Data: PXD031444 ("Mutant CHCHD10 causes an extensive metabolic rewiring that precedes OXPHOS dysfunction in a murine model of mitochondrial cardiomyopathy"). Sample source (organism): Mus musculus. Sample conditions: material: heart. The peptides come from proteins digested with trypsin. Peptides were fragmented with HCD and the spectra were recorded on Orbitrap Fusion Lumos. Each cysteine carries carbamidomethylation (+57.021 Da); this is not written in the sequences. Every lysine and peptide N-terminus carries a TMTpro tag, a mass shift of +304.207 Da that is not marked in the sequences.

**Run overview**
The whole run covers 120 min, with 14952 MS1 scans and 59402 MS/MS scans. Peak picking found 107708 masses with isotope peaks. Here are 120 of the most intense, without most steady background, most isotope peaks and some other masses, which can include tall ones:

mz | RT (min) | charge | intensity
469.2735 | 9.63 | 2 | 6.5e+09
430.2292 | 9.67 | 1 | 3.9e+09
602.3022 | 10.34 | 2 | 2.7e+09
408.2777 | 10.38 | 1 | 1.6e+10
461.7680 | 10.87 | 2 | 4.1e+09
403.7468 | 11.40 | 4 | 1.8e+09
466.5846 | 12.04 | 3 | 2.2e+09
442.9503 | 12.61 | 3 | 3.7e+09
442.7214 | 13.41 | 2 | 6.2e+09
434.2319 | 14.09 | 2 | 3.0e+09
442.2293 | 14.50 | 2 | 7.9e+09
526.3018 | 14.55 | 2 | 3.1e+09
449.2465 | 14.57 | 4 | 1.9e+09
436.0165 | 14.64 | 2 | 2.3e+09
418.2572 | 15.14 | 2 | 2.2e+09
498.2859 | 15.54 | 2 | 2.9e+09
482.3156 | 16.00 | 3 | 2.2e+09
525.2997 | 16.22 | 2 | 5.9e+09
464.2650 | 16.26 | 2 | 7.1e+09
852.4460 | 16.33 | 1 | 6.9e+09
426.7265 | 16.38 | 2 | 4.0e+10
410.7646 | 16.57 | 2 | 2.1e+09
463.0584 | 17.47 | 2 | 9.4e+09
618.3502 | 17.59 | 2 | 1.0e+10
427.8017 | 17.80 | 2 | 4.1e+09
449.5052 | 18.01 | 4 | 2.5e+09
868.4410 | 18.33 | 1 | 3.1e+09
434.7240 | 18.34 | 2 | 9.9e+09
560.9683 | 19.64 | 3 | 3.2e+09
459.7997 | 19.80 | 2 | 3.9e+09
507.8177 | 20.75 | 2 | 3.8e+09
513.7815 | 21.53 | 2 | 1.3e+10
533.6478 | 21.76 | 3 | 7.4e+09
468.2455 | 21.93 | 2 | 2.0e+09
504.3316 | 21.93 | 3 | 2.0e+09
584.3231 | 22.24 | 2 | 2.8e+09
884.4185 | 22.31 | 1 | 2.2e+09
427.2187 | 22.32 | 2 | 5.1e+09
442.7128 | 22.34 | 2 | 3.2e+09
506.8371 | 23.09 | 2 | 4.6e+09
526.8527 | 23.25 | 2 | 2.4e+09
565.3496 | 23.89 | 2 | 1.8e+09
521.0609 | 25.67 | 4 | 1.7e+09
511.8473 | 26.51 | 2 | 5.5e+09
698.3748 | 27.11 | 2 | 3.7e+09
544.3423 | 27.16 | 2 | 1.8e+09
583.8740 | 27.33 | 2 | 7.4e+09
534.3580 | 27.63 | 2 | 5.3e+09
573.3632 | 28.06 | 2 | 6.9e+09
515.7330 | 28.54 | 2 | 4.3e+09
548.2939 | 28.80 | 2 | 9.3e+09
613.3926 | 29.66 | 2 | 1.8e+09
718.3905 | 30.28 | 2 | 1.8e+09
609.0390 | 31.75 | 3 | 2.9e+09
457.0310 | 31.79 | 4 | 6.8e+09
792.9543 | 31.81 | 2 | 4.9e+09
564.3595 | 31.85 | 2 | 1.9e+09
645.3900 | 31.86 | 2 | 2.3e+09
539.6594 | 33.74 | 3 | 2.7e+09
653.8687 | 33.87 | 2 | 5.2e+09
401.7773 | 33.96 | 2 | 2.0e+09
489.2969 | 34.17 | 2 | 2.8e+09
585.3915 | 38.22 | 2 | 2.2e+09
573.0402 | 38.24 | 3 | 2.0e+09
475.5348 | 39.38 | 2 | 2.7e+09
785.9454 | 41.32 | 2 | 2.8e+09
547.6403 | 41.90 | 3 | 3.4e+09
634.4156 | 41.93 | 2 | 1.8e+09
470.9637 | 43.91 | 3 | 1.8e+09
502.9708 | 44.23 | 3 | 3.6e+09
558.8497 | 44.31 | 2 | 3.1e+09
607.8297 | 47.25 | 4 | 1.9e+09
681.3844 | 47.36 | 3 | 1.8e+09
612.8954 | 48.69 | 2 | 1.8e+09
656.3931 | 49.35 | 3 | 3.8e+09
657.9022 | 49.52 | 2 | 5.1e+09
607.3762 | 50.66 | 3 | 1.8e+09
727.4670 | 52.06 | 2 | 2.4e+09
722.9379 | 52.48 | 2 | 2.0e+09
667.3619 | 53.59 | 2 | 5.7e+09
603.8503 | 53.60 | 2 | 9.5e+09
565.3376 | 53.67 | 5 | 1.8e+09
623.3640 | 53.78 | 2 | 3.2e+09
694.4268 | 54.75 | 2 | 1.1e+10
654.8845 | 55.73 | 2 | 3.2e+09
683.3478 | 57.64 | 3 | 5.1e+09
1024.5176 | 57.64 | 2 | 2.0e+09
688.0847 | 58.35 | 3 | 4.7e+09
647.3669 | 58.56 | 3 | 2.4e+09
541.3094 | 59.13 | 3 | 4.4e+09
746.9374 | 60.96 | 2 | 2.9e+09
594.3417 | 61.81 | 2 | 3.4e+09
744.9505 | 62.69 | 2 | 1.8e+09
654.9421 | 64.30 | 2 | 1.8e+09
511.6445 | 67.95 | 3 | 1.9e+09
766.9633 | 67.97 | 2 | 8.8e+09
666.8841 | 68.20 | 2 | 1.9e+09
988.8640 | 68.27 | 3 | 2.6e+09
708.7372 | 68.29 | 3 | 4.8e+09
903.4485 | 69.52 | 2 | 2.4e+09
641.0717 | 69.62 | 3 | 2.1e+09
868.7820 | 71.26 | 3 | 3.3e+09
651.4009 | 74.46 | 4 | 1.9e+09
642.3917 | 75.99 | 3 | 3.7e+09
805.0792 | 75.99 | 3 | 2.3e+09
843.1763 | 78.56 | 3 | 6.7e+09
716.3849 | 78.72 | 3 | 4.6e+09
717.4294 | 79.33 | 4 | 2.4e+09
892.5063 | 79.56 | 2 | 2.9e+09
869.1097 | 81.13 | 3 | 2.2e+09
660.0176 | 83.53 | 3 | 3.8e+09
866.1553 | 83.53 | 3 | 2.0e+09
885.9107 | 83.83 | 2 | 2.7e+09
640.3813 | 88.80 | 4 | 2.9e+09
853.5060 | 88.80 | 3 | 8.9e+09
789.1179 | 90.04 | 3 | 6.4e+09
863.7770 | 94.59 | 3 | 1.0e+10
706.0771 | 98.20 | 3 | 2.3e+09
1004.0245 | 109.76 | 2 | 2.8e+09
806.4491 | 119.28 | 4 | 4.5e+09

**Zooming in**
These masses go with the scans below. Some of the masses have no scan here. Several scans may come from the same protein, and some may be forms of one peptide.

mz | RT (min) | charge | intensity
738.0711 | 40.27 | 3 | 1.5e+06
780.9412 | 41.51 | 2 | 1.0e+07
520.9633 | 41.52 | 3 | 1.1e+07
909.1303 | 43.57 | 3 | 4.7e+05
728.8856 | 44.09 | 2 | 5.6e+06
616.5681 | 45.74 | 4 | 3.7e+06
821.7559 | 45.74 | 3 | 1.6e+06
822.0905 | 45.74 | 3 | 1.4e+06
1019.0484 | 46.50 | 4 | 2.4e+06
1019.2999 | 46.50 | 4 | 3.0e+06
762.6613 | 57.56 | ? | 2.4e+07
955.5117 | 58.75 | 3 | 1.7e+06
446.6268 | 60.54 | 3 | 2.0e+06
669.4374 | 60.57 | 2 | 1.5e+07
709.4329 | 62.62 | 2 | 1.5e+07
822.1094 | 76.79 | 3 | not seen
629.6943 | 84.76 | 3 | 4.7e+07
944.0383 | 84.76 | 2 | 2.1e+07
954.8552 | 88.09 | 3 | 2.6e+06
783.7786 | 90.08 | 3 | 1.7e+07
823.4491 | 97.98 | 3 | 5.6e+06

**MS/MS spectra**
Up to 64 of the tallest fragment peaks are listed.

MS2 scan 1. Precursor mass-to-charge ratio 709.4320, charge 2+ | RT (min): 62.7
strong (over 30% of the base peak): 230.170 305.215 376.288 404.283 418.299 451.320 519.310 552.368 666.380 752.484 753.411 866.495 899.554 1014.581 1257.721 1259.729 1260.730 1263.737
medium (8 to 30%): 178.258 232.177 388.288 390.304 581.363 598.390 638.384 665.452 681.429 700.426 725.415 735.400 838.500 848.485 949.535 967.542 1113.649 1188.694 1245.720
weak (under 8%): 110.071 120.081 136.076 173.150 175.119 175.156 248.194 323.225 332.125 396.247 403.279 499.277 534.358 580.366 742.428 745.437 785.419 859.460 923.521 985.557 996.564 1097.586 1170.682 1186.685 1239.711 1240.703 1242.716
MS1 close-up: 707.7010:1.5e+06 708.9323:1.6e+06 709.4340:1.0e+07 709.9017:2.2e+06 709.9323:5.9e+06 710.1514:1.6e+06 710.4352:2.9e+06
Peak annotations: 120.08 imm(F), 305.22 cleaved tag, 376.29 a1, 404.28 b1, 451.32 y1, 499.28 y6-NH3++, 519.31 b2, 534.36 y2-H2O, 552.37 y2, 638.38 a3, 665.45 y3, 666.38 b3, 700.43 parent-H2O++, 725.42 a4, 735.40 b4-H2O, 752.48 y4, 753.41 b4, 838.50 a5, 848.49 b5-H2O, 866.50 b5, 899.55 y5, 949.54 b6-H2O, 967.54 b6, 996.56 y6-H2O, 1014.58 y6
ID: VDFSITK (confidence 99%)
Protein: Transformer-2 protein homolog beta (Tra2b, P62996)

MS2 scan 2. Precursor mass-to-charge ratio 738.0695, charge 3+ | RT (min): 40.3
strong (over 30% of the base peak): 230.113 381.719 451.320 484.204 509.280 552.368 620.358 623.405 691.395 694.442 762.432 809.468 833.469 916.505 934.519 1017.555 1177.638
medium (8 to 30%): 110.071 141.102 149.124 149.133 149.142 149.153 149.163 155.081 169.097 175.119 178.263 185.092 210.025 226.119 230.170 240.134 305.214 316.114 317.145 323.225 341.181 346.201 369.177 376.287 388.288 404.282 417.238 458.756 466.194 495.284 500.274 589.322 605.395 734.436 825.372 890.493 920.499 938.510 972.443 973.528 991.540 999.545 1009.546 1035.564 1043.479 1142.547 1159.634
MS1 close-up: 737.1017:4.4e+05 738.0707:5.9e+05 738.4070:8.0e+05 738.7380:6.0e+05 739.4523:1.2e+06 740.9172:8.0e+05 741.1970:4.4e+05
Peak annotations: 141.10 PA-CO internal, 169.10 PA internal, 240.13 PAA internal, 305.21 cleaved tag, 316.11 AED internal, 341.18 TPAA internal, 369.18 PAAE internal, 376.29 a1, 404.28 b1, 451.32 y1, 484.20 PAAED internal, 552.37 y2, 589.32 y9++, 605.40 y3-H2O, 620.36 b3, 623.41 y3, 691.40 b4, 694.44 y4, 734.44 a5, 762.43 b5, 809.47 y5, 833.47 b6, 916.51 b7-H2O, 920.50 y6-H2O, 934.52 b7, 938.51 y6, 991.54 y7-H2O, 1009.55 y7, 1017.56 b8-H2O, 1035.56 b8, 1159.63 y9-H2O, 1177.64 y9
ID: VTDAAATTPAAEDAATK (confidence 99%)
Protein: Neuromodulin (Gap43, P06837)

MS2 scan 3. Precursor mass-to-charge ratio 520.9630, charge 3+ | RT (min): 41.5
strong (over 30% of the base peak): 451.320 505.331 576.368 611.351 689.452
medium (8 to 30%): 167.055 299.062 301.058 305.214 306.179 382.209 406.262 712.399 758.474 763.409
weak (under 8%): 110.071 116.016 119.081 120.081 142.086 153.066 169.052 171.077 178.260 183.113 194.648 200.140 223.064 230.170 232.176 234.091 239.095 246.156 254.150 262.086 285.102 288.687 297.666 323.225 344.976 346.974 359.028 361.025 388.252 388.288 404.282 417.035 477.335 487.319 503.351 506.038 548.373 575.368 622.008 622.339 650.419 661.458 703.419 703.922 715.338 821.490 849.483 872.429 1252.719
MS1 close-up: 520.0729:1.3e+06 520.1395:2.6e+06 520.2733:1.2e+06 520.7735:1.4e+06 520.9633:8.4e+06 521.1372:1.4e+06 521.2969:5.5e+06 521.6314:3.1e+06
Peak annotations: 234.09 CT-CO internal, 262.09 CT internal, 297.67 y2-NH3++, 305.21 cleaved tag, 306.18 y2++, 406.26 b1, 451.32 y1, 477.34 a2, 487.32 b2-H2O, 505.33 b2, 548.37 a3, 576.37 b3, 611.35 y2, 661.46 a4, 689.45 b4, 712.40 y3, 821.49 a5, 849.48 b5, 872.43 y4
ID: TVALCTCK (confidence 99%)
Protein: CDGSH iron-sulfur domain-containing protein 3, mitochondrial (Cisd3, B1AR13)

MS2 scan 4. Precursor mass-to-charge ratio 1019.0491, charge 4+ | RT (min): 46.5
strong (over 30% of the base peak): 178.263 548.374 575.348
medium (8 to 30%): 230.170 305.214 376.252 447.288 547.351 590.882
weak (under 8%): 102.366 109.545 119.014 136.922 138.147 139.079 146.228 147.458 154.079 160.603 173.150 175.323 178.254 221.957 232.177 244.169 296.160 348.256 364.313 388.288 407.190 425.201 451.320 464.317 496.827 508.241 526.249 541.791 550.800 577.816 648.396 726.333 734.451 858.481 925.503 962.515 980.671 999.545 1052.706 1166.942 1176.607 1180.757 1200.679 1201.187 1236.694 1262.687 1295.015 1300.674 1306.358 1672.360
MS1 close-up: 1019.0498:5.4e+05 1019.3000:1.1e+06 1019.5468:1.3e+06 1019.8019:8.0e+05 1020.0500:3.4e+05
Peak annotations: 296.16 PPT internal, 305.21 cleaved tag, 348.26 a1, 376.25 b1, 425.20 PPTE internal, 447.29 b2, 451.32 y1, 526.25 PPTET internal, 547.35 a3, 548.37 y2, 575.35 b3, 590.88 y5++, 648.40 y6++, 980.67 y3, 999.55 b7, 1166.94 y24+++, 1180.76 y5, 1200.68 y13++, 1201.19 y13++ isotope, 1300.67 b10
ID: AAQPPTETAESSQAEEEKDAVDEAKPK (confidence 90%)
Protein: Neuromodulin (Gap43, P06837)

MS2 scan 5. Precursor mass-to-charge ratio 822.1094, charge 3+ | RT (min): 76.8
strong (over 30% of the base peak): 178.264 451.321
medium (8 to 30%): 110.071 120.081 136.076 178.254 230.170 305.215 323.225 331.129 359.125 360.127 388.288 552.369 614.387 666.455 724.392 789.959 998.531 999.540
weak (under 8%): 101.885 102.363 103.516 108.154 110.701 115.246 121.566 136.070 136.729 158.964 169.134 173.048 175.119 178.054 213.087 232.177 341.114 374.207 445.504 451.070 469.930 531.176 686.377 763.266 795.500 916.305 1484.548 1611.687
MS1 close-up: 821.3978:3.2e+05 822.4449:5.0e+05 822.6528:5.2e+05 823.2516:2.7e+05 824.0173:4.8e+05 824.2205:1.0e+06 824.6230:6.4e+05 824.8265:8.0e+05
Peak annotations: none made
ID: none found

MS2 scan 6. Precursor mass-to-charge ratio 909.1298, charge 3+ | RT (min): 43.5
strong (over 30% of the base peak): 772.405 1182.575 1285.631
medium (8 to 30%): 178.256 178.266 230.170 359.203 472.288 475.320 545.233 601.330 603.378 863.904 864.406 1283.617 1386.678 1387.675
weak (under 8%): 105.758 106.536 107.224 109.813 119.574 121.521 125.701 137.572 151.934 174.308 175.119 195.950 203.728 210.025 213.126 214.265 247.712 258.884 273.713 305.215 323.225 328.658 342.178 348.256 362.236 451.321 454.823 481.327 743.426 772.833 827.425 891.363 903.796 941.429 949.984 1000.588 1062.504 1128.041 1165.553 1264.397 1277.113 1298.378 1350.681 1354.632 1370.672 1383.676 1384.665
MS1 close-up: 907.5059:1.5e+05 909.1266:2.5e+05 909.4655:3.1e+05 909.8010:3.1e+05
Peak annotations: 175.12 y1, 305.22 cleaved tag, 342.18 y3-NH3, 359.20 y3, 362.24 b1, 472.29 y4, 475.32 b2, 601.33 y5, 603.38 b3, 772.41 b12++, 827.43 y7, 863.90 y16++, 864.41 y16++ isotope, 949.98 b16++, 1165.55 y11-NH3, 1182.58 y11, 1354.63 y13
ID: GLQPALDRSEGDPSNGPEELPSR (confidence 99%)
Protein: Raftlin (Rftn1, Q6A0D4)

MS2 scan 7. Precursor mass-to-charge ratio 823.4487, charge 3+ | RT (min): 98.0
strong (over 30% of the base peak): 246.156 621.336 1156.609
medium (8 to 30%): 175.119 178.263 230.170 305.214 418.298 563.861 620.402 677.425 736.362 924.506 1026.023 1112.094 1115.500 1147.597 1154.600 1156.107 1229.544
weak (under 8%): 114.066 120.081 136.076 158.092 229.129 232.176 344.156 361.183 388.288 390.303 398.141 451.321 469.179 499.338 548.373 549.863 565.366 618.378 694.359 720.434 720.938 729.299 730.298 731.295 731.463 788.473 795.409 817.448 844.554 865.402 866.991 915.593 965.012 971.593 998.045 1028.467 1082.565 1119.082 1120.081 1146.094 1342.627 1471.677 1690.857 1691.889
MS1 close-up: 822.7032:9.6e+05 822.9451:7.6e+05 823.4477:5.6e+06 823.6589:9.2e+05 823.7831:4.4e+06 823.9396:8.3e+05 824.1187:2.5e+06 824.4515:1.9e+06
Peak annotations: 120.08 imm(F), 136.08 imm(Y), 158.09 y1-NH3, 175.12 y1, 229.13 y2-NH3, 246.16 y2, 305.21 cleaved tag, 344.16 y3-NH3, 361.18 y3, 390.30 a1, 418.30 b1, 499.34 b3++, 563.86 b4++, 565.37 b2, 620.40 b5++, 621.34 y5, 677.43 b6++, 720.94 b7++, 736.36 y6, 817.45 parent-H2O+++, 865.40 y7, 866.99 b9++, 924.51 b10++, 998.05 b11++, 1026.02 y14++, 1028.47 y8, 1112.09 b13++, 1115.50 y9, 1229.54 y10, 1342.63 y11, 1471.68 y12
ID: IFKELNSYEDFLDAR (confidence 99%)
Protein: Leucyl-cystinyl aminopeptidase (Lnpep, Q8C129)

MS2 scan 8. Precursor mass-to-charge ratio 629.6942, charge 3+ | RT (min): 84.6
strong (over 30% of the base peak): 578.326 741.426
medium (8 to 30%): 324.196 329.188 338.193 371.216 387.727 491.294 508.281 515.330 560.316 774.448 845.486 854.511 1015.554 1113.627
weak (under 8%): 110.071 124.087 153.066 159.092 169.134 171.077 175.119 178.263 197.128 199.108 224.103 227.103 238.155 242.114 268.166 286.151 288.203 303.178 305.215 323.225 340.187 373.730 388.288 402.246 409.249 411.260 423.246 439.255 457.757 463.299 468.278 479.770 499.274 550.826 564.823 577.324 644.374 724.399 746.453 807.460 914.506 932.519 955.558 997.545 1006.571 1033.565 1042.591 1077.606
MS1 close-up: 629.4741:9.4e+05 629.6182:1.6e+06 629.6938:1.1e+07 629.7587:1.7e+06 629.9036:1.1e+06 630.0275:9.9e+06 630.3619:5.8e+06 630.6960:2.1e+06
Peak annotations: 159.09 imm(W), 169.13 PV-CO internal, 175.12 y1, 197.13 PV internal, 199.11 PE-CO internal, 227.10 PE internal, 268.17 PVA internal, 286.15 y2-NH3, 303.18 y2, 305.22 cleaved tag, 340.19 LPE internal, 371.22 y6++, 402.25 y3, 439.26 PELV internal, 463.30 a1, 491.29 b1, 515.33 y4, 560.32 b2-H2O, 578.33 b2, 644.37 y5, 724.40 y6-NH3, 741.43 y6, 746.45 a4, 774.45 b4, 845.49 b5, 854.51 y7, 914.51 b6-H2O, 932.52 b6, 955.56 y8, 1015.55 b7-H2O, 1033.57 b7, 1042.59 y9, 1113.63 y10
ID: WSPVASTLPELVQR (confidence 99%)
Protein: Dynactin subunit 2 (Dctn2, Q99KJ8)

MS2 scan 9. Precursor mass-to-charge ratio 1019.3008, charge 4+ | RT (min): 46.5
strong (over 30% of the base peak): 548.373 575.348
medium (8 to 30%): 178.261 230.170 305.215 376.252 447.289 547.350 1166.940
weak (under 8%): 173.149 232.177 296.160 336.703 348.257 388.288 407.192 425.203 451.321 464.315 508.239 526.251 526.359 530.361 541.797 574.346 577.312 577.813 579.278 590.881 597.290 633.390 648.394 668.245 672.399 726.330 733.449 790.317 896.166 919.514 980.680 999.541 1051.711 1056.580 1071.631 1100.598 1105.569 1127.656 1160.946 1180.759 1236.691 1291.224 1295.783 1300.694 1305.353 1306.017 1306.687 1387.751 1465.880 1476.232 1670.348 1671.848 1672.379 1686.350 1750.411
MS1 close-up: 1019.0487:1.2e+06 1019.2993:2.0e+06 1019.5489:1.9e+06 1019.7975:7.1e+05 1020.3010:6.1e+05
Peak annotations: 296.16 PPT internal, 305.22 cleaved tag, 348.26 a1, 376.25 b1, 425.20 PPTE internal, 447.29 b2, 451.32 y1, 526.25 PPTET internal, 526.36 y4++, 530.36 y2-H2O, 547.35 a3, 548.37 y2, 575.35 b3, 590.88 y5++, 597.29 PPTETA internal, 633.39 EAK internal, 648.39 y6++, 672.40 b4, 733.45 y8++, 896.17 y16+++, 980.68 y3, 999.54 b7, 1051.71 y4, 1071.63 y11++, 1100.60 b8, 1166.94 y24+++, 1180.76 y5, 1291.22 y15-H2O++, 1295.78 y6, 1465.88 y8
ID: AAQPPTETAESSQAEEEKDAVDEAKPK selected as M+1 (confidence 80%) or AAQPPTETAESSQ(+0.98)AEEEKDAVDEAKPK (confidence 5%)
Either deamidation, or the instrument picked a heavier isotope.
Protein: Neuromodulin (Gap43, P06837)

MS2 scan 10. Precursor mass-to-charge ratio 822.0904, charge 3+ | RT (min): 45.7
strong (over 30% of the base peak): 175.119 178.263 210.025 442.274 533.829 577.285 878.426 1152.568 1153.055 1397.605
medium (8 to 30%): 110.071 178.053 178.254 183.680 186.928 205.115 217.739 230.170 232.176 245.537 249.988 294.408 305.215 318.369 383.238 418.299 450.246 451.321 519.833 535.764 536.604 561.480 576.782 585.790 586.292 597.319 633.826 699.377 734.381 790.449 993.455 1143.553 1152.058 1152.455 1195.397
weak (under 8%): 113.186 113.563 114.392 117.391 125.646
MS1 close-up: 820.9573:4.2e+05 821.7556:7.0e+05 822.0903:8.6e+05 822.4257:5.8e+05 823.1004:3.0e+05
Peak annotations: 110.07 imm(H), 175.12 y1, 305.22 cleaved tag, 450.25 y3, 533.83 b4++, 597.32 y4, 878.43 y7, 993.46 y8, 1397.61 y11
ID: SKNQPFCDGSHFFQR selected as M+1 (confidence 99%)
Protein: CDGSH iron-sulfur domain-containing protein 3, mitochondrial (Cisd3, B1AR13)

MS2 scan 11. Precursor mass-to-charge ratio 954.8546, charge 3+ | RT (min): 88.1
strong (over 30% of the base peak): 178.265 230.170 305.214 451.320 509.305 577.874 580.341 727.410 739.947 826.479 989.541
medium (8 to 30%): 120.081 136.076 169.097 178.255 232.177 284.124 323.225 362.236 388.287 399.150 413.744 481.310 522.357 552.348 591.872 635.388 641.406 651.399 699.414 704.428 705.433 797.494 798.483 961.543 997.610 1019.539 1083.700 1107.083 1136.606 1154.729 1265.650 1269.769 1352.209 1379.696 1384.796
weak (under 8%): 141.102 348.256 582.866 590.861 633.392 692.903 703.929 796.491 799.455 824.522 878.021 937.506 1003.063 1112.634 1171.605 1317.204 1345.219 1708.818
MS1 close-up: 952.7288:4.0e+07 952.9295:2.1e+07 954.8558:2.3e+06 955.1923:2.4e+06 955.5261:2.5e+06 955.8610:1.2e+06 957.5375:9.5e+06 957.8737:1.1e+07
Peak annotations: 120.08 imm(F), 136.08 imm(Y), 305.21 cleaved tag, 362.24 b1, 451.32 y1, 481.31 a2, 509.31 b2, 522.36 y2, 552.35 a3, 577.87 y5++, 580.34 b3, 633.39 y3-H2O, 635.39 y6++, 651.40 y3, 692.90 y7++, 699.41 a4, 704.43 AKEA internal, 727.41 b4, 798.48 a5, 799.46 y9++, 826.48 b5, 937.51 y11++, 961.54 a6, 989.54 b6, 1083.70 y4, 1136.61 b7, 1154.73 y5, 1265.65 b8, 1269.77 y6, 1379.70 b9, 1384.80 y7, 1708.82 b12
ID: GFAFVYFENVDDAKEAK (confidence 99%)
Protein: Transformer-2 protein homolog beta (Tra2b, P62996)

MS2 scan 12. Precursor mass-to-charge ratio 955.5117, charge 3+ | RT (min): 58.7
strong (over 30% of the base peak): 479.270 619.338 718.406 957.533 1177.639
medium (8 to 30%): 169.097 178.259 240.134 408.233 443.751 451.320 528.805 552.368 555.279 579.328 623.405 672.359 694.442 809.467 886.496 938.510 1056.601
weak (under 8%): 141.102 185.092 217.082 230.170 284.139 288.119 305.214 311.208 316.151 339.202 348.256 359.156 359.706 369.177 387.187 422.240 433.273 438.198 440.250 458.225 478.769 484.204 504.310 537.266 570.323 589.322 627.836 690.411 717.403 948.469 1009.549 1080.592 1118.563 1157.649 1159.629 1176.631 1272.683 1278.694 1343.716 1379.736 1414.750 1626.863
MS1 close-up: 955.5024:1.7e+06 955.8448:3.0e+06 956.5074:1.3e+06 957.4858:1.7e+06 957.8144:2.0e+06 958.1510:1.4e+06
Compared with scan 2, this peptide measures about 652.33 Da heavier. The peaks in common include that scan's y2, y3, y4, y5, y6, y7, y9 and y9++. Moved by the same mass: scan 2's b1 to 1056.60 (b8 here), b3 to 1272.68 (b10 here), b4 to 1343.72 (b11 here), b5 to 1414.75 (b12 here).
Peak annotations: 141.10 PA-CO internal, 169.10 PA internal, 217.08 TD internal, 240.13 PAA internal, 288.12 TDA internal, 305.21 cleaved tag, 316.15 VTD internal, 339.20 VPAA internal, 359.16 TDAA internal, 369.18 PAAE internal, 387.19 AVTD internal, 433.27 b1, 440.25 PAAVT internal, 451.32 y1, 484.20 PAAED internal, 504.31 b2, 552.37 y2, 555.28 PAAVTD internal, 589.32 y9++, 619.34 b3, 623.41 y3, 690.41 a4, 694.44 y4, 718.41 b4, 809.47 y5, 886.50 b6, 938.51 y6, 957.53 b7, 1009.55 y7, 1056.60 b8, 1080.59 y8, 1157.65 b9, 1159.63 y9-H2O, 1177.64 y9, 1272.68 b10, 1278.69 y10, 1343.72 b11, 1379.74 y11, 1414.75 b12
ID: QADVPAAVTDAAATTPAAEDAATK (confidence 99%)
Protein: Neuromodulin (Gap43, P06837)

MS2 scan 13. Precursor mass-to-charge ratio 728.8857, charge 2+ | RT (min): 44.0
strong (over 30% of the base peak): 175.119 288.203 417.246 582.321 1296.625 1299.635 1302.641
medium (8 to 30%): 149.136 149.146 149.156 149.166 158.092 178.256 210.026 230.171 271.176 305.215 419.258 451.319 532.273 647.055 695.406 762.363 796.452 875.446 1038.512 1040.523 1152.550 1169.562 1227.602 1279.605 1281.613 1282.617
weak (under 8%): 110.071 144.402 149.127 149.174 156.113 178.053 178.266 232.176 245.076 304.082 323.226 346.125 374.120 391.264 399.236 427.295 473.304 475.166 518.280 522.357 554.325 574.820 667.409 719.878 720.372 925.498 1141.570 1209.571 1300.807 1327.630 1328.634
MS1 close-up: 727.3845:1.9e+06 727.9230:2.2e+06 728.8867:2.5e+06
Peak annotations: 158.09 y1-NH3, 175.12 y1, 245.08 ED internal, 271.18 y2-NH3, 288.20 y2, 305.22 cleaved tag, 346.13 TED internal, 374.12 EDE internal, 391.26 a1, 399.24 y3-H2O, 417.25 y3, 419.26 b1, 475.17 TEDE internal, 532.27 y4, 554.33 a2, 582.32 b2, 667.41 a3, 695.41 b3, 719.88 parent-H2O++, 720.37 parent-NH3++, 762.36 y6, 796.45 b4, 875.45 y7, 925.50 b5, 1038.51 y8, 1040.52 b6, 1141.57 a7, 1169.56 b7
ID: NYITEDELR (confidence 99%)
Protein: Alpha-actinin-1 (Actn1, Q7TPR4)

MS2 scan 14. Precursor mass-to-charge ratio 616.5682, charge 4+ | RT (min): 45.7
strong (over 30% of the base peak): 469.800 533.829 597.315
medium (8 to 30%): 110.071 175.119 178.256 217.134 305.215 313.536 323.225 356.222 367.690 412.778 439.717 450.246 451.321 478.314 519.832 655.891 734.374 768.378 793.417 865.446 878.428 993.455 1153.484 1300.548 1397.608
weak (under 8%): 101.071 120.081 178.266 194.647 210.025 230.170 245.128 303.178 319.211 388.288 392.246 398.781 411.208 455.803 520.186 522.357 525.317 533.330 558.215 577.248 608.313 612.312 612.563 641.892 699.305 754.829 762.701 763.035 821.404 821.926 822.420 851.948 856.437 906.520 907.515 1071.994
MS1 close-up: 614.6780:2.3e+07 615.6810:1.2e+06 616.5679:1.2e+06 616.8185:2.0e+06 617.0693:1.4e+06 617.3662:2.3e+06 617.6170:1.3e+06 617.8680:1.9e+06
Peak annotations: 101.07 imm(Q), 110.07 imm(H), 120.08 imm(F), 175.12 y1, 217.13 PF-CO internal, 245.13 PF internal, 303.18 y2, 305.22 cleaved tag, 367.69 y5++, 392.25 b1, 411.21 y6++, 412.78 b2++, 439.72 y7++, 450.25 y3, 469.80 b3++, 520.19 PFCD internal, 525.32 b4-NH3++, 533.83 b4++, 577.25 y9++, 597.32 y4, 612.31 parent-NH3++++, 612.56 parent-NH3++++ isotope, 655.89 b6++, 699.31 y11++, 734.37 y5, 754.83 y12-NH3++, 793.42 b8++, 821.40 y6, 821.93 b9++, 856.44 b10-H2O++, 865.45 b10++, 878.43 y7, 993.46 y8, 1153.48 y9, 1300.55 y10, 1397.61 y11
ID: SKNQPFCDGSHFFQR (confidence 99%)
Protein: CDGSH iron-sulfur domain-containing protein 3, mitochondrial (Cisd3, B1AR13)

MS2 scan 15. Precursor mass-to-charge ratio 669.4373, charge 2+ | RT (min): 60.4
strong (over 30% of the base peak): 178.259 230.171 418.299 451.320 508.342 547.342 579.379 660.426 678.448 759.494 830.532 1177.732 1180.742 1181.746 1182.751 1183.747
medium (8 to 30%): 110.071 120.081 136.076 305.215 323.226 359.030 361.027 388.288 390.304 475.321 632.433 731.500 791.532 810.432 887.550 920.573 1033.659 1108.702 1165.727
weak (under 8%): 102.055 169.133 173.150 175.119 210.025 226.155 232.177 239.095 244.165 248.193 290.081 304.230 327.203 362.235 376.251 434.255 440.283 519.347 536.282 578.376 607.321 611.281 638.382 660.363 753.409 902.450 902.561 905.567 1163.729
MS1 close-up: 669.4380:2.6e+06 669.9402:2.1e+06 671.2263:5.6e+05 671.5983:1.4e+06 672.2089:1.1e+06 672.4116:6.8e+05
Peak annotations: 102.06 imm(E), 305.22 cleaved tag, 390.30 a1, 418.30 b1, 451.32 y1, 508.34 y2, 519.35 a2, 547.34 b2, 579.38 y3, 632.43 a3, 660.43 b3, 678.45 y4, 731.50 a4, 759.49 b4, 791.53 y5, 830.53 b5, 887.55 b6, 902.56 y6-H2O, 920.57 y6
ID: LELVAGK (confidence 99%)
Protein: CDGSH iron-sulfur domain-containing protein 3, mitochondrial (Cisd3, B1AR13)

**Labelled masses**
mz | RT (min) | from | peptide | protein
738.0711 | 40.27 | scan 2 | VTDAAATTPAAEDAATK | Gap43
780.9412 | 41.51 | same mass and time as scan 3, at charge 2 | TVALCTCK | Cisd3
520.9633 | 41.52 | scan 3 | TVALCTCK | Cisd3
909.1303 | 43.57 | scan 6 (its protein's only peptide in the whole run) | GLQPALDRSEGDPSNGPEELPSR | Rftn1 (rests on one peptide)
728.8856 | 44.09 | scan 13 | NYITEDELR | Actn1
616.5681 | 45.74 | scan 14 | SKNQPFCDGSHFFQR | Cisd3
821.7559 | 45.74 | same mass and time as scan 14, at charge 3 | SKNQPFCDGSHFFQR | Cisd3
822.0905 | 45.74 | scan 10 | SKNQPFCDGSHFFQR selected as M+1 | Cisd3
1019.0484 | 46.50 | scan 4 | AAQPPTETAESSQAEEEKDAVDEAKPK | Gap43
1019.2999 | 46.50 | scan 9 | AAQPPTETAESSQAEEEKDAVDEAKPK selected as M+1 (uncertain) | Gap43
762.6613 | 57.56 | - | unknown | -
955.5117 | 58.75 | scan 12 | QADVPAAVTDAAATTPAAEDAATK | Gap43
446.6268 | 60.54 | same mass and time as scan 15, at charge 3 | LELVAGK | Cisd3
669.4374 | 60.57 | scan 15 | LELVAGK | Cisd3
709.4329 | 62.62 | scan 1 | VDFSITK | Tra2b
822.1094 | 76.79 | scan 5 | unknown | -
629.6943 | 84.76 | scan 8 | WSPVASTLPELVQR | Dctn2
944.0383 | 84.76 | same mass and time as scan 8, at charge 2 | WSPVASTLPELVQR | Dctn2
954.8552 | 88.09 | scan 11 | GFAFVYFENVDDAKEAK | Tra2b
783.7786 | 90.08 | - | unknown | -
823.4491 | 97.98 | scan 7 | IFKELNSYEDFLDAR | Lnpep

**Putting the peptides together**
- Scans 1 and 11: 2 peptides of Transformer-2 protein homolog beta (Tra2b, P62996). These scans cover residues 160-176 and 191-197 of its 288 residues.
- Scans 2, 4, 9 and 12: 3 peptides of Neuromodulin (Gap43, P06837). These scans cover residues 158-208 of its 227 residues.
- Scans 3, 10, 14 and 15: 3 peptides of CDGSH iron-sulfur domain-containing protein 3, mitochondrial (Cisd3, B1AR13). These scans cover residues 59-65, 75-89 and 104-111 of its 137 residues.